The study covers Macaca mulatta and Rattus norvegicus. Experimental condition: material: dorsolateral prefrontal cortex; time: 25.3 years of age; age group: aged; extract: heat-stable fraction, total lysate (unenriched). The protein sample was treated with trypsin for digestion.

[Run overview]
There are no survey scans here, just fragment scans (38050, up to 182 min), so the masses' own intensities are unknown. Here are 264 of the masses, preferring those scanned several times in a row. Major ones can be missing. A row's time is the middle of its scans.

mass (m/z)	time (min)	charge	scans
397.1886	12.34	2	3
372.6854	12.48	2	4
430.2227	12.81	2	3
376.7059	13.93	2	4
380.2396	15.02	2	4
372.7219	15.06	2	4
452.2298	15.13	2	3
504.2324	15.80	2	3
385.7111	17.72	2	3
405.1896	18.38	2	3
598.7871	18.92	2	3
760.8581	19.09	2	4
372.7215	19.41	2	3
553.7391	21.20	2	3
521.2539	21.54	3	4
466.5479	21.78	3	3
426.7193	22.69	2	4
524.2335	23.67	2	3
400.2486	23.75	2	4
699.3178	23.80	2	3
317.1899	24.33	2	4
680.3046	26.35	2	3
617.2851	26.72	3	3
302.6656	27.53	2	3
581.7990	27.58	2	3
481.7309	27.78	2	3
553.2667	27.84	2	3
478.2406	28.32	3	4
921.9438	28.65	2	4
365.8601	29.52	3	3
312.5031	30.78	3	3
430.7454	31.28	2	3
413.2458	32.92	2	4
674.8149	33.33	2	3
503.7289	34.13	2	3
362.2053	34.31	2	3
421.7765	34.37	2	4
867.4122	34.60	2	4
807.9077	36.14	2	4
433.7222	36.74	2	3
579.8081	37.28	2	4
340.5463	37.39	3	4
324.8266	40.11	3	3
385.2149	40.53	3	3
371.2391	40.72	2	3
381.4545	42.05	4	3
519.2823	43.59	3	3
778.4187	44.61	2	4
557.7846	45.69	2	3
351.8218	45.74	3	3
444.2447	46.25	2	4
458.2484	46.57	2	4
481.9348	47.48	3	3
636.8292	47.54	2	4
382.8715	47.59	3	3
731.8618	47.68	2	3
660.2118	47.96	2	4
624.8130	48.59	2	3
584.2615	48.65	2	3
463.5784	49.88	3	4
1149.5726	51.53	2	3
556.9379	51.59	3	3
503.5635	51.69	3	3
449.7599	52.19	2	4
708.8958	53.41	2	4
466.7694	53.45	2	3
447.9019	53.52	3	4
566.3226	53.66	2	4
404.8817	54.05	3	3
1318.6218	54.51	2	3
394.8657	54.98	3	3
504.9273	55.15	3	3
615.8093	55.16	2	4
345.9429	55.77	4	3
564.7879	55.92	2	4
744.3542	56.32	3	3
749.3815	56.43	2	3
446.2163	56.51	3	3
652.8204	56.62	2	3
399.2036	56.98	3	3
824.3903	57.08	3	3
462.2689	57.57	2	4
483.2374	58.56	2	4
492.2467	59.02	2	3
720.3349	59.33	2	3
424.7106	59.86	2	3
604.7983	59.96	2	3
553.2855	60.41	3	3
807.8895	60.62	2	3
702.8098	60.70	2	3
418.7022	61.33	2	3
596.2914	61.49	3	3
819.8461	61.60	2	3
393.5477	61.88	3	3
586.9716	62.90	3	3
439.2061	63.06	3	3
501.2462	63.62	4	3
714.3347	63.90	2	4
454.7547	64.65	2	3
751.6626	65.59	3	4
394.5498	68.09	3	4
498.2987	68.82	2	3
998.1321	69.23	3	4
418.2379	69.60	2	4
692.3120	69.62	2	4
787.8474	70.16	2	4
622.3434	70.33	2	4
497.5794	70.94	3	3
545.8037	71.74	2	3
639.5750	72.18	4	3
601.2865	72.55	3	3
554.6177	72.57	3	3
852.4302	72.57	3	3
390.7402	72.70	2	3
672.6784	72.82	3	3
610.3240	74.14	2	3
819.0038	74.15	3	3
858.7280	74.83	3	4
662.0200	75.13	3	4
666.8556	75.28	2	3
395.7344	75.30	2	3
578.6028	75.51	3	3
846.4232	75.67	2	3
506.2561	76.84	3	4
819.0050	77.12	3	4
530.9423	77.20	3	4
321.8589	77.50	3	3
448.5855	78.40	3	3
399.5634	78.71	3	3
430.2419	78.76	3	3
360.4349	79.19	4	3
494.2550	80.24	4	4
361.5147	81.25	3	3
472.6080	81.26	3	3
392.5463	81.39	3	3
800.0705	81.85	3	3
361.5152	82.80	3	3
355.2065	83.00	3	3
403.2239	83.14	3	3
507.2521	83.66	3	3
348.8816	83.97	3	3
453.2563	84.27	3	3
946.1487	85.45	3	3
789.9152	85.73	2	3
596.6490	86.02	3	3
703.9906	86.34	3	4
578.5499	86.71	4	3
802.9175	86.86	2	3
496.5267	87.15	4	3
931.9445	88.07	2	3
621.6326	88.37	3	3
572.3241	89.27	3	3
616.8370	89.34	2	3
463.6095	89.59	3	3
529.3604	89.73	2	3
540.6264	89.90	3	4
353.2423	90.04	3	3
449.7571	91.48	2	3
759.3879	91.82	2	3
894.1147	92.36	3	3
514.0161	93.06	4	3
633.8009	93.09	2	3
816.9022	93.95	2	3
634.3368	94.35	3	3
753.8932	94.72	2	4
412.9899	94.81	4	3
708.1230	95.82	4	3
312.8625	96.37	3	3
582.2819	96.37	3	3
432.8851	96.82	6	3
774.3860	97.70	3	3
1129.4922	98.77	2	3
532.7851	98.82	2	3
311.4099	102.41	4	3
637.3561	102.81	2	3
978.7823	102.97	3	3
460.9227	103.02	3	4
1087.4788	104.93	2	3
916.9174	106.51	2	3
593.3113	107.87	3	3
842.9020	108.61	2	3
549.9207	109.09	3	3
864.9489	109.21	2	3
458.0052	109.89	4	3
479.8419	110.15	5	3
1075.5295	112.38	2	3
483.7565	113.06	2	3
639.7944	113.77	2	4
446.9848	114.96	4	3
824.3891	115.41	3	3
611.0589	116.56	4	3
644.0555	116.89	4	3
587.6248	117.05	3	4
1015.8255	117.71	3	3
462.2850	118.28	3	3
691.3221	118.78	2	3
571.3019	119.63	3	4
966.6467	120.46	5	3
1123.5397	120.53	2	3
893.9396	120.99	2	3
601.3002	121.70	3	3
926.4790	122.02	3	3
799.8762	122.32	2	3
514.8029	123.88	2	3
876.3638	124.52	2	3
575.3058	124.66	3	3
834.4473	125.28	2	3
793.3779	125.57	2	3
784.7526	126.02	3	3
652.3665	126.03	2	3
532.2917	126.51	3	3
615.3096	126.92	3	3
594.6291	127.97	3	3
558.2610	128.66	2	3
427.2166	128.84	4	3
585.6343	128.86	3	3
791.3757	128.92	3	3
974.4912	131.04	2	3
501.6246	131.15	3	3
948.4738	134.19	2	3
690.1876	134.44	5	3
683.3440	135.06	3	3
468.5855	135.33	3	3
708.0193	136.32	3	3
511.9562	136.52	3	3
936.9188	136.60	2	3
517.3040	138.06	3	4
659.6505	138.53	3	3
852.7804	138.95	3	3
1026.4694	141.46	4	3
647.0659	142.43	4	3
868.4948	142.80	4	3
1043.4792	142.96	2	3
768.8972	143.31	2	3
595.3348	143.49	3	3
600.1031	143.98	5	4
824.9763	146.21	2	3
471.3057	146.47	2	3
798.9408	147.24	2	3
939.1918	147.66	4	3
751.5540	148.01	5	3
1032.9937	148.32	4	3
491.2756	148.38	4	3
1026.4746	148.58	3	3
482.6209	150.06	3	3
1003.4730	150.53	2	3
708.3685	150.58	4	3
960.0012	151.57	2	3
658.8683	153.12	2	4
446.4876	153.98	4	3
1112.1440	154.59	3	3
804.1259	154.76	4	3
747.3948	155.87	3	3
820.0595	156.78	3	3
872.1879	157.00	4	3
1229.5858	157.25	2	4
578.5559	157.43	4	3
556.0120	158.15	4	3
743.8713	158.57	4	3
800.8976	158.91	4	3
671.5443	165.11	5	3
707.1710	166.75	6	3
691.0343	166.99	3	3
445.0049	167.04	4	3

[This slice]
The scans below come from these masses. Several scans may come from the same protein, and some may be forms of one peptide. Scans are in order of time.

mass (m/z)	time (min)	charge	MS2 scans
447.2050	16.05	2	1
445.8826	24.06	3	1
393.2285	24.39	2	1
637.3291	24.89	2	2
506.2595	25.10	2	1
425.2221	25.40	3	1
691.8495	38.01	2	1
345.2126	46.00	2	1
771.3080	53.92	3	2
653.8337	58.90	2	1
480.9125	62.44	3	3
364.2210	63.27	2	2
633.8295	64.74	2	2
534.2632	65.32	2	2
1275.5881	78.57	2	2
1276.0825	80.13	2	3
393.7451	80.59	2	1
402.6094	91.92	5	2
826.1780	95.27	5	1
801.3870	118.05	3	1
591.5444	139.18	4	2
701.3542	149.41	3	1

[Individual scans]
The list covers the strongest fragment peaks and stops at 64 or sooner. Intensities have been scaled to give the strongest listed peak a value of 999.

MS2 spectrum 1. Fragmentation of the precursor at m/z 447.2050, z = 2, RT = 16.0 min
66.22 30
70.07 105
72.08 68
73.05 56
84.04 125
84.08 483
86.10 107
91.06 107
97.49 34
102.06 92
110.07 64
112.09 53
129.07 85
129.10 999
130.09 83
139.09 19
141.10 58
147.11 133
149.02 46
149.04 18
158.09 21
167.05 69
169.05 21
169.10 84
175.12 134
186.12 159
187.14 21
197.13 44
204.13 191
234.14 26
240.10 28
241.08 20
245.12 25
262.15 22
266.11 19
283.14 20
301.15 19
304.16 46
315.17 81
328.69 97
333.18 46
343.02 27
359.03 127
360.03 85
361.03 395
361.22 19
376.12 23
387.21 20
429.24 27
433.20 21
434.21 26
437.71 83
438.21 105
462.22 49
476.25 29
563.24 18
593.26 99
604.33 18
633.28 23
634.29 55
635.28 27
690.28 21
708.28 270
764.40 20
Best match: GKDMEEGK
Chance of being right: 0.99
Fragment matches: 84.04 is imm E-18; 84.08 is imm K-17; 102.06 is imm E; 129.10 is y1-18; 130.09 is y1-17; 147.11 is y1; 169.10 is b2-17; 186.12 is b2; 204.13 is y2; 283.14 is b3-18; 301.15 is b3; 315.17 is y3-18; 333.18 is y3; 376.12 is internal-DME; 462.22 is y4; 593.26 is y5; 690.28 is b6; 708.28 is y6

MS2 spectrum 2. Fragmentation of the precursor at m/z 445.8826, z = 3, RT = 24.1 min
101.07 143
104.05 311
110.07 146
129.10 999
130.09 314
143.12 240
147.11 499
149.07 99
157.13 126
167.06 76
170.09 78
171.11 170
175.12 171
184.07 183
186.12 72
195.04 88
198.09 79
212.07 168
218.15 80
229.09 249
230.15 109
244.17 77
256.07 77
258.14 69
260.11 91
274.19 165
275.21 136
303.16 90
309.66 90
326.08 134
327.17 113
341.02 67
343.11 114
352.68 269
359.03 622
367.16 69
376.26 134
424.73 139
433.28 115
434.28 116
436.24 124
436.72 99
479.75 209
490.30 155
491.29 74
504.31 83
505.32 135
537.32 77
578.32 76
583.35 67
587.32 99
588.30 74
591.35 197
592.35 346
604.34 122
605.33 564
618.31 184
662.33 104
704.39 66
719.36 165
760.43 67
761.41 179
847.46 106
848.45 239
Best match: NNMQSGVN(deam)NTKK
Chance of being right: 0.75
Next best: NNMQSGVNN(deam)TKK [0.25]
Fragment matches for the first candidate: 101.07 is imm Q; 104.05 is imm M; 129.10 is y1-18; 130.09 is y1-17; 147.11 is y1; 212.07 is b2-17; 229.09 is b2; 275.21 is y2; 303.16 is y5(2+); 343.11 is b3-17; 376.26 is y3; 424.73 is y8(2+); 479.75 is y9-18(2+); 490.30 is y4; 587.32 is y5-18; 588.30 is y5-17; 605.33 is y5; 704.39 is y6; 761.41 is y7; 848.45 is y8

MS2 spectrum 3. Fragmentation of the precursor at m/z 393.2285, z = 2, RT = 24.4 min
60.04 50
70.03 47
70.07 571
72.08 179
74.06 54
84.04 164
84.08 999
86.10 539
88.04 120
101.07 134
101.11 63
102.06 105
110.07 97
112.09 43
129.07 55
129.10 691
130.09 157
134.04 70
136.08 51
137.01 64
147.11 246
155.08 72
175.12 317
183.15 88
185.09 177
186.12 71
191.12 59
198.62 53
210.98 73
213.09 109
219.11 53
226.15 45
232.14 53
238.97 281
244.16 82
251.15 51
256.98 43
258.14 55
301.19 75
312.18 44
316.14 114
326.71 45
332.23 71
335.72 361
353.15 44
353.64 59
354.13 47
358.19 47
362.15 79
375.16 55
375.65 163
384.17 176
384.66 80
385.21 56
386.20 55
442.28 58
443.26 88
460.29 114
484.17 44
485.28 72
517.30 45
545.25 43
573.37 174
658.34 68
Best match: DPLQGKK
Chance of being right: 0.90
Fragment matches: 70.07 is imm P; 84.04 is imm Q-17; 84.08 is imm K-17; 86.10 is imm L/I; 88.04 is a1; 101.07 is imm Q; 101.11 is imm K; 129.10 is y1-18; 130.09 is y1-17; 147.11 is y1; 185.09 is a2; 213.09 is b2; 332.23 is y3; 335.72 is y6(2+); 442.28 is y4-18; 443.26 is y4-17; 460.29 is y4; 573.37 is y5

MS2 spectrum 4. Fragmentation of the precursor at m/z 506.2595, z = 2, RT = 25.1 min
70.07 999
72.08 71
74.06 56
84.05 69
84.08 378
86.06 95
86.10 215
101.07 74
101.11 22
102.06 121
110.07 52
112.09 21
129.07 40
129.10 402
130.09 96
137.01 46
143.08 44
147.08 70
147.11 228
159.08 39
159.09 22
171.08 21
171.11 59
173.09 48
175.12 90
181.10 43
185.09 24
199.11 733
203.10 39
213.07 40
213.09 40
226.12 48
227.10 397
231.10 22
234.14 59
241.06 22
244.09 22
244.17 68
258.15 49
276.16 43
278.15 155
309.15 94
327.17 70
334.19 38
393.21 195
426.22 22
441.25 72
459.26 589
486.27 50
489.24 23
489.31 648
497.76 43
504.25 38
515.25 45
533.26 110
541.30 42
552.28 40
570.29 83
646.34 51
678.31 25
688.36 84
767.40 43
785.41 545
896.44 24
Best match: PEPTQPGASK
Chance of being right: 0.99
Fragment matches: 70.07 is imm P; 74.06 is imm T; 84.05 is imm E-18; 84.08 is imm K-17; 101.07 is imm Q; 101.11 is imm K; 102.06 is imm E; 129.07 is internal-GA; 129.10 is y1-18; 130.09 is y1-17; 147.11 is y1; 159.08 is internal-AS; 199.11 is a2; 226.12 is internal-QP; 227.10 is b2; 234.14 is y2; 309.15 is internal-PTQ-18; 327.17 is internal-PTQ; 393.21 is y8(2+); 441.25 is y5-18; 459.26 is y5; 552.28 is internal-PTQPGA; 570.29 is y6-17; 688.36 is y7; 767.40 is y8-18; 785.41 is y8; 896.44 is y9-18

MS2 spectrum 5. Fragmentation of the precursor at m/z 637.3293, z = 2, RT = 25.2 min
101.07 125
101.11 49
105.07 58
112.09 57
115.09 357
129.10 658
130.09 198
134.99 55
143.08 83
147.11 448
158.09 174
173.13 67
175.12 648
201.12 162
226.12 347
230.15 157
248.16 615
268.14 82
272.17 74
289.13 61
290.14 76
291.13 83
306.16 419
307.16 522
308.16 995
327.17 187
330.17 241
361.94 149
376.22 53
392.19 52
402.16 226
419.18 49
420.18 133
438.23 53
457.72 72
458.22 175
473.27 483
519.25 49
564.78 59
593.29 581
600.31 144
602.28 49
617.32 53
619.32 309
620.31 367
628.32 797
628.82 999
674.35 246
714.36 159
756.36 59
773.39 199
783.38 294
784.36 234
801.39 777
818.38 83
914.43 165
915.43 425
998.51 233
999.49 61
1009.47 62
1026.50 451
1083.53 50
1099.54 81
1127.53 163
Best match: QRESVGGSPQTK
Chance of being right: 0.99
Fragment matches: 101.07 is a1; 101.11 is imm K; 112.09 is imm R-17; 129.10 is y1-18; 130.09 is y1-17; 147.11 is y1; 226.12 is internal-PQ; 230.15 is y2-18; 248.16 is y2; 268.14 is b2-17; 327.17 is internal-PQT; 376.22 is y3; 392.19 is b8-18(2+); 473.27 is y4; 564.78 is y11-17(2+); 600.31 is b5; 617.32 is y6; 628.32 is prec-18(2+); 628.82 is prec-17(2+); 674.35 is y7; 714.36 is b7; 773.39 is a8; 783.38 is b8-18; 784.36 is b8-17; 801.39 is b8; 1009.47 is b10-17; 1026.50 is b10; 1127.53 is b11

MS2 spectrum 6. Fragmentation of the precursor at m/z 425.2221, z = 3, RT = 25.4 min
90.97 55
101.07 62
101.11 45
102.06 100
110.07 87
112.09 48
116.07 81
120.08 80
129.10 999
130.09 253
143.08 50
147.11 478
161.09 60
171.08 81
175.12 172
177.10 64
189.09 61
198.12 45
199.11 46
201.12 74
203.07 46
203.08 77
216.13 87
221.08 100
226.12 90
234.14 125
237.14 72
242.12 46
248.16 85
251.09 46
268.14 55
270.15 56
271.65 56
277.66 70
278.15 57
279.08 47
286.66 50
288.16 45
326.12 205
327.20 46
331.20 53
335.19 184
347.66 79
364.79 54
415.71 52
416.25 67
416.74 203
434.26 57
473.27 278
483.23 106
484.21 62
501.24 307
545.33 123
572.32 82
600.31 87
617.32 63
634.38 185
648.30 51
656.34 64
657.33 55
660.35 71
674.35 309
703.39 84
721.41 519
Same neutral mass as scan 5, in a different charge state and at about the same time. Recurring here: scan 5's b5, y1, y2, y4, y6 and y7.
Best match: QRESVGGSPQTK
Chance of being right: 0.99
Fragment matches: 101.07 is a1; 101.11 is imm K; 102.06 is imm E; 112.09 is imm R-17; 116.07 is y2-17(2+); 129.10 is y1-18; 130.09 is y1-17; 147.11 is y1; 237.14 is y4(2+); 242.12 is b4-18(2+); 248.16 is y2; 268.14 is b2-17; 271.65 is y5-18(2+); 473.27 is y4; 483.23 is b4-18; 484.21 is b4-17; 501.24 is b4; 572.32 is a5; 600.31 is b5; 617.32 is y6; 656.34 is y7-18; 657.33 is b6; 674.35 is y7
Further peaks fit a co-eluting peptide: KSSLVTSK (2+), giving 216.13 is b2; 234.14 is y2; 335.19 is y3; 416.25 is b4; 434.26 is y4; 634.38 is y6; 721.41 is y7

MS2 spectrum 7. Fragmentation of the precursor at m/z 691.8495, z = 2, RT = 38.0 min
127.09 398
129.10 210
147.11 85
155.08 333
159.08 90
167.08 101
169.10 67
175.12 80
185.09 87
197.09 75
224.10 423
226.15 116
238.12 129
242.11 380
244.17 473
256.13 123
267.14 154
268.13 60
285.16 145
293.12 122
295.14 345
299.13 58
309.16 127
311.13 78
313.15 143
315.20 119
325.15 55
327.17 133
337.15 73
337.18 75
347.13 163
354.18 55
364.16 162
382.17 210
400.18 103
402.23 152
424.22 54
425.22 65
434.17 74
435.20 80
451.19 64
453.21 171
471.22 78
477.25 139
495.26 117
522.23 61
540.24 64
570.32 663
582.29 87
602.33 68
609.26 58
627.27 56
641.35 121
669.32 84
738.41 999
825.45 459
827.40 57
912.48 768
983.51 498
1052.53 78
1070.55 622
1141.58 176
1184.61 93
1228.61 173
Best match: GPSASASSPAPASAPK
Chance of being right: 0.99
Fragment matches: 127.09 is a2; 129.10 is y1-18; 147.11 is y1; 155.08 is b2; 159.08 is internal-SA; 167.08 is internal-PS-18; 169.10 is internal-PA; 185.09 is internal-PS; 224.10 is b3-18; 226.15 is y2-18; 238.12 is internal-PSA-18; 242.11 is b3; 244.17 is y2; 256.13 is internal-PSA; 285.16 is a4; 295.14 is b4-18; 313.15 is b4; 315.20 is y3; 327.17 is internal-APAS; 337.18 is internal-PAPA; 382.17 is b5-18; 400.18 is b5; 402.23 is y4; 424.22 is internal-PAPAS; 453.21 is b6-18; 471.22 is b6; 540.24 is b7-18; 570.32 is y6; 627.27 is b8-18; 738.41 is y8; 825.45 is y9; 912.48 is y10; 983.51 is y11; 1052.53 is y12-18; 1070.55 is y12; 1141.58 is y13; 1228.61 is y14

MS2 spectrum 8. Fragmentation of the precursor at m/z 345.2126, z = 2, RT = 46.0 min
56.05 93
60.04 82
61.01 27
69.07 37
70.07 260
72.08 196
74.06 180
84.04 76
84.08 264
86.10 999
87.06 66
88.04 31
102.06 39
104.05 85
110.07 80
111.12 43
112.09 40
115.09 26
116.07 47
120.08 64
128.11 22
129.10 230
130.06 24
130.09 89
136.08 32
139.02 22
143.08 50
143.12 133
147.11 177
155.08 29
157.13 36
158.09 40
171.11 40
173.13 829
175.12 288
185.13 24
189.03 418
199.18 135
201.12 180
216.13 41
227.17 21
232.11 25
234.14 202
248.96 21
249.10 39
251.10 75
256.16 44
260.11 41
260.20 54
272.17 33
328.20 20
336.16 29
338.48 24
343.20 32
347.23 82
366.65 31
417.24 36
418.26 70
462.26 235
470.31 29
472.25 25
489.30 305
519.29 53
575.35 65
Best match: SLAALSK
Chance of being right: 0.95
Fragment matches: 60.04 is a1; 84.08 is imm K-17; 86.10 is imm L/I; 115.09 is internal-AA-28; 129.10 is y1-18; 130.09 is y1-17; 143.08 is internal-AA; 147.11 is y1; 157.13 is internal-LA-28; 173.13 is a2; 185.13 is internal-LA; 201.12 is b2; 216.13 is y2-18; 234.14 is y2; 256.16 is internal-LAA; 343.20 is b4; 347.23 is y3; 418.26 is y4; 489.30 is y5

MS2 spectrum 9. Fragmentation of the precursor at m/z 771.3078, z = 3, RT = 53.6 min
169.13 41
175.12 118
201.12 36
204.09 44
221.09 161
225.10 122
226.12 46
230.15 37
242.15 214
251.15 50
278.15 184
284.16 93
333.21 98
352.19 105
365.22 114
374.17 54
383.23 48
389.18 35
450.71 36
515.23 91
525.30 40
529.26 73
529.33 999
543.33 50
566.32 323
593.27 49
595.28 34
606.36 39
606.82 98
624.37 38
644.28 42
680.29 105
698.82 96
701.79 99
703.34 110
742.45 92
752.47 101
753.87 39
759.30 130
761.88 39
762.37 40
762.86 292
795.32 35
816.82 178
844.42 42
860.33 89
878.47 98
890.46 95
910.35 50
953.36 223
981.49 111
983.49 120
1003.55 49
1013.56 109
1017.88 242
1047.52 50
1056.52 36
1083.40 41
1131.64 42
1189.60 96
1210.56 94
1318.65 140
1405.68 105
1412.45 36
Best match: RRAEEEEEEEDDDSGEEMK
Chance of being right: 0.99
Fragment matches: 278.15 is y2; 389.18 is y3-18; 450.71 is b7(2+); 515.23 is b8(2+); 680.29 is y6; 701.79 is b11(2+); 759.30 is b12(2+); 795.32 is y7; 816.82 is b13(2+); 860.33 is b14(2+); 910.35 is y8; 953.36 is b16(2+); 1017.88 is b17(2+); 1083.40 is b18(2+)

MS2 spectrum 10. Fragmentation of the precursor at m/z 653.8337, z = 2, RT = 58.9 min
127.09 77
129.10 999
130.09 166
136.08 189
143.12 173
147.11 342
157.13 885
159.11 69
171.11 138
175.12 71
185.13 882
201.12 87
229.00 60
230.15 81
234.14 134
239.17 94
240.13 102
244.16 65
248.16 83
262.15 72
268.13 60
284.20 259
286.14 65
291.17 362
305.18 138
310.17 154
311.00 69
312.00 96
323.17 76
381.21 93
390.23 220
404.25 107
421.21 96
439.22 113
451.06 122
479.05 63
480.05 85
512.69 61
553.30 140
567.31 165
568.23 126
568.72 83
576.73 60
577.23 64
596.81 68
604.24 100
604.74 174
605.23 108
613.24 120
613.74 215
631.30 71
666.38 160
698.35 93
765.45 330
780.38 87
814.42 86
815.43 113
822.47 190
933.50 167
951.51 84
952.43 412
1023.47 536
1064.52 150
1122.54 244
Best match: AIVAGDQNVEYK
Chance of being right: 0.99
Fragment matches: 129.10 is y1-18; 130.09 is y1-17; 136.08 is imm Y; 147.11 is y1; 157.13 is a2; 185.13 is b2; 284.20 is b3; 310.17 is y2; 421.21 is y3-18; 439.22 is y3; 780.38 is y6; 952.43 is y8; 1023.47 is y9; 1122.54 is y10

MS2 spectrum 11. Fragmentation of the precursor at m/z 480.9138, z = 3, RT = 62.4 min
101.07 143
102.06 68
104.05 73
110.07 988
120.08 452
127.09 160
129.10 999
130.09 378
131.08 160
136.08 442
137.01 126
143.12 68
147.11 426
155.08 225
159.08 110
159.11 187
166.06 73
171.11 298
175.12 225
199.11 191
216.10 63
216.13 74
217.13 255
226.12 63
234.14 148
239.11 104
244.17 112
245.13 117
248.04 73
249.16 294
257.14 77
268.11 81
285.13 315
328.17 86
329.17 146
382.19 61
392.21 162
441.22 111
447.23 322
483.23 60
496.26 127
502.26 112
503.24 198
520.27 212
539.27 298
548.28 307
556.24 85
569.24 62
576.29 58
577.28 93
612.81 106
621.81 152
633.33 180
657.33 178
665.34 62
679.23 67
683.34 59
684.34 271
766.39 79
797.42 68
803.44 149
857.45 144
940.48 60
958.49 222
Best match: TPFHTSLHQGTSK
Chance of being right: 0.99
Fragment matches: 101.07 is imm Q; 110.07 is imm H; 120.08 is imm F; 129.10 is y1-18; 130.09 is y1-17; 131.08 is internal-GT-28; 147.11 is y1; 159.08 is internal-GT; 171.11 is a2; 199.11 is b2; 216.13 is y2-18; 217.13 is internal-PF-28; 234.14 is y2; 239.11 is internal-HT; 245.13 is internal-PF; 257.14 is internal-FH-28; 285.13 is internal-FH; 328.17 is b3-18; 329.17 is y6(2+); 382.19 is internal-PFH; 392.21 is y4; 447.23 is y12(3+); 483.23 is b4; 502.26 is y5-18; 520.27 is y5; 539.27 is y10-18(2+); 548.28 is y10(2+); 612.81 is y11-18(2+); 621.81 is y11(2+); 657.33 is y6; 766.39 is b7-18; 857.45 is y8; 940.48 is y9-18; 958.49 is y9

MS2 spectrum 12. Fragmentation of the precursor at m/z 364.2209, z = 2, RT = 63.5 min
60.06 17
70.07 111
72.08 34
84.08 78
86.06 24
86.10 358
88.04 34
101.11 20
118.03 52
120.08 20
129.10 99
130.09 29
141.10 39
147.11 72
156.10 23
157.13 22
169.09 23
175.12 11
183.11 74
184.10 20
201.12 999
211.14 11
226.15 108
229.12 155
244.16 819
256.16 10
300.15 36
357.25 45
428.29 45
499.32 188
Best match: DLAALPK
Chance of being right: 0.50
Next best: DLAAIPK [0.50]
Fragment matches for the first candidate: 70.07 is imm P; 84.08 is imm K-17; 86.10 is imm L/I; 88.04 is a1; 101.11 is imm K; 129.10 is y1-18; 130.09 is y1-17; 147.11 is y1; 201.12 is a2; 211.14 is internal-LP; 226.15 is y2-18; 229.12 is b2; 244.16 is y2; 256.16 is internal-LAA; 300.15 is b3; 357.25 is y3; 428.29 is y4; 499.32 is y5

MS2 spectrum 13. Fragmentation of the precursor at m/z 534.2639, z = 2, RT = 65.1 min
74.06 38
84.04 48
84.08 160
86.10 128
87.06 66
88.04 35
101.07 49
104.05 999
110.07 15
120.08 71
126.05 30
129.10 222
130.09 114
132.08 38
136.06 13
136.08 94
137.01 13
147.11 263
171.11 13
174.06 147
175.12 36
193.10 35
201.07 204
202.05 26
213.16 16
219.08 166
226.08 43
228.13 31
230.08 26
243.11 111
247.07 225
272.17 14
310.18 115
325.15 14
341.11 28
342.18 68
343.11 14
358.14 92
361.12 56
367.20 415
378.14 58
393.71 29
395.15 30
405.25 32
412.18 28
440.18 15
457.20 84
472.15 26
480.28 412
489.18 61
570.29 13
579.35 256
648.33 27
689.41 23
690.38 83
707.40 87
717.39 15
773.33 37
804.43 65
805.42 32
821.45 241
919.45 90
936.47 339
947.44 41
Best match: MDNQVLGYK
Chance of being right: 0.99
Fragment matches: 84.04 is imm Q-17; 84.08 is imm K-17; 86.10 is imm L/I; 87.06 is imm N; 88.04 is imm D; 101.07 is imm Q; 104.05 is imm M; 129.10 is y1-18; 130.09 is y1-17; 136.08 is imm Y; 147.11 is y1; 171.11 is internal-LG; 213.16 is internal-VL; 219.08 is a2; 228.13 is internal-QV; 230.08 is internal-DN; 243.11 is internal-NQ; 247.07 is b2; 310.18 is y2; 342.18 is internal-NQV; 343.11 is b3-18; 358.14 is internal-DNQ; 361.12 is b3; 367.20 is y3; 457.20 is internal-DNQV; 472.15 is b4-17; 480.28 is y4; 489.18 is b4; 579.35 is y5; 690.38 is y6-17; 707.40 is y6; 804.43 is y7-17; 821.45 is y7; 919.45 is y8-17; 936.47 is y8

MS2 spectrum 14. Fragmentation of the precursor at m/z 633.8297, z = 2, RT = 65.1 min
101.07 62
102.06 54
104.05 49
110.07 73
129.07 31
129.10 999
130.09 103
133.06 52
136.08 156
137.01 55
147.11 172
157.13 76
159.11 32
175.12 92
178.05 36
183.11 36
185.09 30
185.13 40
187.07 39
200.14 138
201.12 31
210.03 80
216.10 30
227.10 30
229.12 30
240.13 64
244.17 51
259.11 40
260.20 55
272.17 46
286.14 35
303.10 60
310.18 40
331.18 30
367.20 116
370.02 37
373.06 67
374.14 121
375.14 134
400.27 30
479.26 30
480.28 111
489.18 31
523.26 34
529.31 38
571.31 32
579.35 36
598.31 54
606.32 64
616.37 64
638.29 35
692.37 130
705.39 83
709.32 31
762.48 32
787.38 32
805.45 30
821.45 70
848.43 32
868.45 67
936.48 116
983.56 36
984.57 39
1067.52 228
Compared with scan 13, the neutral mass is about 199.13 Da heavier. Recurring here: that scan's y1, y2, y3, y4, y5, y7 and y8.
Best match: AKMDNQVLGYK
Chance of being right: 0.99
Fragment matches: 101.07 is imm Q; 104.05 is imm M; 129.10 is y1-18; 130.09 is y1-17; 136.08 is imm Y; 147.11 is y1; 183.11 is b2-17; 200.14 is b2; 310.18 is y2; 331.18 is b3; 367.20 is y3; 480.28 is y4; 489.18 is internal-MDNQ; 579.35 is y5; 598.31 is y10(2+); 787.38 is b7; 821.45 is y7; 936.48 is y8; 1067.52 is y9

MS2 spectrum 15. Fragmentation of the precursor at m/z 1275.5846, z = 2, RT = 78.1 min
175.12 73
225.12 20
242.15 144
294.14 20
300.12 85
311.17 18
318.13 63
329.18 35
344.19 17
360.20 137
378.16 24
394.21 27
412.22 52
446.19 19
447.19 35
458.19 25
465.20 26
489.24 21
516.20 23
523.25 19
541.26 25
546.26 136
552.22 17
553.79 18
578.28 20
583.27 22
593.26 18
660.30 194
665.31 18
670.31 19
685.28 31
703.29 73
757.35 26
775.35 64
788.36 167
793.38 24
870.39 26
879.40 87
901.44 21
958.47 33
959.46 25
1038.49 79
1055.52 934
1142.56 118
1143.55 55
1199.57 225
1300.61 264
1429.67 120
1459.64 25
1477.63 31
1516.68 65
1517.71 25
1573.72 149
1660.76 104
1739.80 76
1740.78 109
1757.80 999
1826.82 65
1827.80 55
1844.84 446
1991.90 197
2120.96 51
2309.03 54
Best match: LQSTEFSPSGSETGSPGLQNGEGQR
Chance of being right: 0.99
Fragment matches: 175.12 is y1; 225.12 is b2-17; 242.15 is b2; 300.12 is internal-STE-18; 311.17 is b3-18; 318.13 is internal-STE; 329.18 is b3; 360.20 is y3; 378.16 is internal-TEF; 412.22 is b4-18; 446.19 is internal-QSTE; 458.19 is internal-PSGSE; 465.20 is internal-STEF; 489.24 is y4; 541.26 is b5-18; 546.26 is y5; 660.30 is y6; 775.35 is b7-18; 788.36 is y7; 793.38 is b7; 870.39 is y18-18(2+); 879.40 is y18(2+); 901.44 is y8; 958.47 is y9; 959.46 is b9-18; 1038.49 is y10-17; 1055.52 is y10; 1142.56 is y11; 1199.57 is y12; 1300.61 is y13; 1429.67 is y14; 1477.63 is b15-18; 1516.68 is y15; 1573.72 is y16; 1660.76 is y17; 1739.80 is y18-18; 1740.78 is y18-17; 1757.80 is y18; 1826.82 is y19-18; 1827.80 is y19-17; 1844.84 is y19; 1991.90 is y20; 2120.96 is y21; 2309.03 is y23

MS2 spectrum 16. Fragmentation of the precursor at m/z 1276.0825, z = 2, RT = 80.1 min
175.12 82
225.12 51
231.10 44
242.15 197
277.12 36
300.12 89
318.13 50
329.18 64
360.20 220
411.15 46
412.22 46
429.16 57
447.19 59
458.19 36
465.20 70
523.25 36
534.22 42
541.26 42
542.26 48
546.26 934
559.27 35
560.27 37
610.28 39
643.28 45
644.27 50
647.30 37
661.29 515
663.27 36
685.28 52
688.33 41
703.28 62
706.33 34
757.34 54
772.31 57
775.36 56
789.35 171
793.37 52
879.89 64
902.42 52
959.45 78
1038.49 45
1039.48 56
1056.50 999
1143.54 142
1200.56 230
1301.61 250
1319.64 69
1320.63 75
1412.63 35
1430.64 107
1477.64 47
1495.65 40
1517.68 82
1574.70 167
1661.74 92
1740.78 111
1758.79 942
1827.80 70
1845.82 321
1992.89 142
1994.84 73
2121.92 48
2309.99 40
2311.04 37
Against scan 15, the neutral mass is about 1.00 Da heavier. Shared peaks include scan 15's b2, b3, b7, y1, y3 and y5. Moved by the same mass: that scan's y6 to 661.29, y7 to 789.35, y8 to 902.42, y9 to 959.45, y10 to 1056.50.
Best match: LQSTEFSPSGSETGSPGLQN(deam)GEGQR
Chance of being right: 0.99
Fragment matches: 175.12 is y1; 225.12 is b2-17; 231.10 is internal-TE; 242.15 is b2; 277.12 is internal-EF; 300.12 is internal-STE-18; 318.13 is internal-STE; 329.18 is b3; 360.20 is y3; 412.22 is b4-18; 458.19 is internal-PSGSE; 465.20 is internal-STEF; 541.26 is b5-18; 546.26 is y5; 559.27 is b5; 643.28 is y6-18; 661.29 is y6; 688.33 is b6-18; 706.33 is b6; 772.31 is y7-17; 775.36 is b7-18; 789.35 is y7; 793.37 is b7; 879.89 is y18(2+); 902.42 is y8; 959.45 is y9; 1038.49 is y10-18; 1039.48 is y10-17; 1056.50 is y10; 1143.54 is y11; 1200.56 is y12; 1301.61 is y13; 1412.63 is y14-18; 1430.64 is y14; 1477.64 is b15-18; 1495.65 is b15; 1517.68 is y15; 1574.70 is y16; 1661.74 is y17; 1740.78 is y18-18; 1758.79 is y18; 1827.80 is y19-18; 1845.82 is y19; 1992.89 is y20; 2121.92 is y21; 2309.99 is y23

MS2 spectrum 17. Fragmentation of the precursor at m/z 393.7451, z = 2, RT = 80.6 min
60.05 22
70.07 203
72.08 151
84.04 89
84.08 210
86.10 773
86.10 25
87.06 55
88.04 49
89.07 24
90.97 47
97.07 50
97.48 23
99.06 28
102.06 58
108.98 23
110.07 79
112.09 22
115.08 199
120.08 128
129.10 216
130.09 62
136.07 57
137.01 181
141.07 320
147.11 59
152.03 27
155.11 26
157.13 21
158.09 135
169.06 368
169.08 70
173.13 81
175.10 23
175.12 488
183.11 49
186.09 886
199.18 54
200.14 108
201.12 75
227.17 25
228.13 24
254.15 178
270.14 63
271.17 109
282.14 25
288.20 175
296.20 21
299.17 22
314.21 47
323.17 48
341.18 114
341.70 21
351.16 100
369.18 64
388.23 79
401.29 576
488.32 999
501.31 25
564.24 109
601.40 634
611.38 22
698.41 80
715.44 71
Best match: ANLSLLR
Chance of being right: 0.95
Fragment matches: 60.05 is imm S; 86.10 is imm L/I; 87.06 is imm N; 112.09 is imm R-17; 158.09 is a2; 169.06 is b2-17; 173.13 is internal-LS-28; 175.12 is y1; 183.11 is internal-LS-18; 186.09 is b2; 199.18 is internal-LL-28; 200.14 is internal-NL-28; 201.12 is internal-LS; 227.17 is internal-LL; 228.13 is internal-NL; 271.17 is a3; 282.14 is b3-17; 288.20 is y2; 296.20 is internal-LSL-18; 299.17 is b3; 314.21 is internal-LSL; 369.18 is b4-17; 401.29 is y3; 488.32 is y4; 601.40 is y5; 698.41 is y6-17; 715.44 is y6

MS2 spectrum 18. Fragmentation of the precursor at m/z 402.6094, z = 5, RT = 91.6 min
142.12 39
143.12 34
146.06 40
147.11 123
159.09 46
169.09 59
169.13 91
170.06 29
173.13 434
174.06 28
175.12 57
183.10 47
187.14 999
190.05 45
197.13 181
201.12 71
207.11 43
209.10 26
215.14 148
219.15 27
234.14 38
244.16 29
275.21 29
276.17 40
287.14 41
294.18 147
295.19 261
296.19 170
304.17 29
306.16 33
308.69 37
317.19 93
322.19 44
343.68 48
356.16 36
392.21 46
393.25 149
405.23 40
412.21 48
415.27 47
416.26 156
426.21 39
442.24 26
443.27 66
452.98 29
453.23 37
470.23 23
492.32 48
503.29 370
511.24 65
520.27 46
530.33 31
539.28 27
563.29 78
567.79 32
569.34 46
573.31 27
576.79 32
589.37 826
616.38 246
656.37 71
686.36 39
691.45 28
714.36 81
Compared with scan 11, this peptide measures about 568.29 Da heavier. The peaks in common include scan 11's y1, y2, y4 and y5.
Best match: SLPDRTPFHTSLHQGTSK
Chance of being right: 0.90
Fragment matches: 147.11 is y1; 173.13 is a2; 201.12 is b2; 234.14 is y2; 392.21 is y4; 520.27 is y5; 539.28 is y10-18(2+); 567.79 is b10-18(2+); 576.79 is b10(2+)

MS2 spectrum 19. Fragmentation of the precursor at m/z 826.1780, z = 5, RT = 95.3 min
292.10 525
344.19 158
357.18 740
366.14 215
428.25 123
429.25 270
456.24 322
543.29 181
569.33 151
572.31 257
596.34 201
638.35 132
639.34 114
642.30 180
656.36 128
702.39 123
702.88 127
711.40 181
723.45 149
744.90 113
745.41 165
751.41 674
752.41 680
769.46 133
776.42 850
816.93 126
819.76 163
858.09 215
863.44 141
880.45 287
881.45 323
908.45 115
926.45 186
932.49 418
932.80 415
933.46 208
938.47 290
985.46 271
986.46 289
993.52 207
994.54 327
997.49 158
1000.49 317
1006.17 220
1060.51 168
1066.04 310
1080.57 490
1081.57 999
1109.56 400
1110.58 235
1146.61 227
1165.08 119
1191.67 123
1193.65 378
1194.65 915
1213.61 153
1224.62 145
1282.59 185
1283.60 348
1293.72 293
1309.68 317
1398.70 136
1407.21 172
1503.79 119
Best match: unassigned
Seems to contain ions of: SAGKYDVYLINPQGK (2+), giving 344.19 is b4; 429.25 is y4; 543.29 is y5; 997.49 is b9; 1110.58 is b10; 1146.61 is y10; 1224.62 is b11; 1309.68 is y11

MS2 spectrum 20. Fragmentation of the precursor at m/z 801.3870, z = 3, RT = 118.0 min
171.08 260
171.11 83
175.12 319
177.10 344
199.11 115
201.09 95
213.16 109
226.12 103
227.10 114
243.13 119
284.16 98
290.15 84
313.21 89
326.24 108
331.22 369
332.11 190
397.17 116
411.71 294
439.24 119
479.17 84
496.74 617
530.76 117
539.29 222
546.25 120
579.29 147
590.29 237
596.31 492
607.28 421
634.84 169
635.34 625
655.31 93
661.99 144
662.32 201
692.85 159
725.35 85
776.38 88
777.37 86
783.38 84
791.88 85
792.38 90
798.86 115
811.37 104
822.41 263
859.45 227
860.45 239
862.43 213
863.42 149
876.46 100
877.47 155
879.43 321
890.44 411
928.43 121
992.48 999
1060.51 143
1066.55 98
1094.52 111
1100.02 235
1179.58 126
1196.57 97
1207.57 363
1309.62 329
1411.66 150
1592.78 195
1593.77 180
Best match: not identified

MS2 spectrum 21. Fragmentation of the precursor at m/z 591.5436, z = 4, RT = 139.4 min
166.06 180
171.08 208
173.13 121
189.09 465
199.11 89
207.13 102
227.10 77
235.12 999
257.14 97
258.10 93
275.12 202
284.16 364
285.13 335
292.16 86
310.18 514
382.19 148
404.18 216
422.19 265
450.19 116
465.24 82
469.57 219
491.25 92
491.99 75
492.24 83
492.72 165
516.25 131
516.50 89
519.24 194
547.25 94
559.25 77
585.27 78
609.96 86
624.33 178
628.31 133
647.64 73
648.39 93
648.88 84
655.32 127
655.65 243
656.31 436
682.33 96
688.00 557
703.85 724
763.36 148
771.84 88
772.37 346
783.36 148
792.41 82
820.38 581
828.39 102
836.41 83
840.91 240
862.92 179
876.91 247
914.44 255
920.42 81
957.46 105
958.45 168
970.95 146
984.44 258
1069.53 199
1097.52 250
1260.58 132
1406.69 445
Best match: TSLPHFHHPETSRPDSNIYK
Chance of being right: 0.99
Fragment matches: 171.08 is b2-18; 189.09 is b2; 199.11 is internal-PE-28; 227.10 is internal-PE; 235.12 is internal-PH; 257.14 is internal-HF-28; 275.12 is internal-HH; 284.16 is b3-18; 285.13 is internal-HF; 292.16 is y2-18; 310.18 is y2; 382.19 is internal-PHF; 422.19 is internal-HFH; 469.57 is y12(3+); 516.25 is y17(4+); 516.50 is y17(4+) isotope; 519.24 is internal-PHFH; 559.25 is internal-HFHH; 609.96 is y15(3+); 624.33 is y5; 647.64 is b17(3+); 655.32 is y11(2+); 655.65 is y16(3+); 656.31 is internal-PHFHH; 688.00 is y17(3+); 703.85 is y12(2+); 763.36 is y13-18(2+); 772.37 is y13(2+); 836.41 is y7; 840.91 is y14(2+); 914.44 is y15(2+); 957.46 is b8; 970.95 is b17(2+); 1406.69 is y12

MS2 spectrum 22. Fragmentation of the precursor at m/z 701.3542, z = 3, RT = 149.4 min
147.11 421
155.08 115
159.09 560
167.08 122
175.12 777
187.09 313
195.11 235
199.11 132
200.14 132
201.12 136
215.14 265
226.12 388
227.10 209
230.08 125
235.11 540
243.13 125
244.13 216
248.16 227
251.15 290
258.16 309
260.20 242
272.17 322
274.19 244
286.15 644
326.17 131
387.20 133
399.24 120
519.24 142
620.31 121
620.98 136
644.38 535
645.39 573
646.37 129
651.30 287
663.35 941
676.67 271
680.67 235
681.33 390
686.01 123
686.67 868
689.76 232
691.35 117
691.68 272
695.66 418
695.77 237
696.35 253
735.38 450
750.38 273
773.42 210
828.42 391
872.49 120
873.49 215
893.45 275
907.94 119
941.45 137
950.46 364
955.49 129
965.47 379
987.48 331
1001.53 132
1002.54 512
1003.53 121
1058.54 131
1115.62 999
Best match: no reliable match

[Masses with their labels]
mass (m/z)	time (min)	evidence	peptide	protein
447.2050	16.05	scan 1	GKDMEEGK	NCAM1
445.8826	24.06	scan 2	NNMQSGVN(deam)NTKK (site uncertain)	NADH dehydrogenase [ubiquinone] iron-sulfur protein 4, mitochondrial (A0A8J8XAH3)
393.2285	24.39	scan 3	DPLQGKK	FHL1
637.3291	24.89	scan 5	QRESVGGSPQTK	DMTN
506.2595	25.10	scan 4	PEPTQPGASK	NCAM1
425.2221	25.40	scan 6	QRESVGGSPQTK	DMTN
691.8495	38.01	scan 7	GPSASASSPAPASAPK	NCAM1
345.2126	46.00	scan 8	SLAALSK	CALD1
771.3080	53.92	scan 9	RRAEEEEEEEDDDSGEEMK	DMTN
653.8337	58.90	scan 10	AIVAGDQNVEYK	FHL1
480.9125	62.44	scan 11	TPFHTSLHQGTSK	DMTN
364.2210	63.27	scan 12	DLAALPK (I or L uncertain)	DMTN
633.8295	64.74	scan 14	AKMDNQVLGYK	DMTN
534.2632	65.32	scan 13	MDNQVLGYK	DMTN
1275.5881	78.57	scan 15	LQSTEFSPSGSETGSPGLQNGEGQR	DMTN
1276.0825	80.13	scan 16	LQSTEFSPSGSETGSPGLQN(deam)GEGQR	DMTN
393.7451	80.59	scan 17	ANLSLLR	SFPQ
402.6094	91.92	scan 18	SLPDRTPFHTSLHQGTSK	DMTN
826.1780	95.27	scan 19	not assigned	-
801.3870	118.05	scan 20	not assigned	-
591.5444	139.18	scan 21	TSLPHFHHPETSRPDSNIYK	DMTN
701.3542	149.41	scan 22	not assigned	-

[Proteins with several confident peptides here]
- Scans 1, 4 and 7: 3 peptides of Neural cell adhesion molecule 1 (NCAM1, A0A1D5R867). These scans cover residues 758-765, 879-894 and 986-995 of its 1119 residues.
- Scans 3 and 10: 2 peptides of Four and a half LIM domains protein 1 (FHL1, A0A1D5QTS1). These scans cover residues 28-34 and 123-134 of its 339 residues.
- Scans 5, 6, 9, 11, 12, 13, 14, 15, 16, 18 and 21: 9 peptides of Dematin (DMTN, I0FPW9). These scans cover residues 32-49, 123-142, 149-160, 213-231, 269-286 and 301-325 of its 405 residues.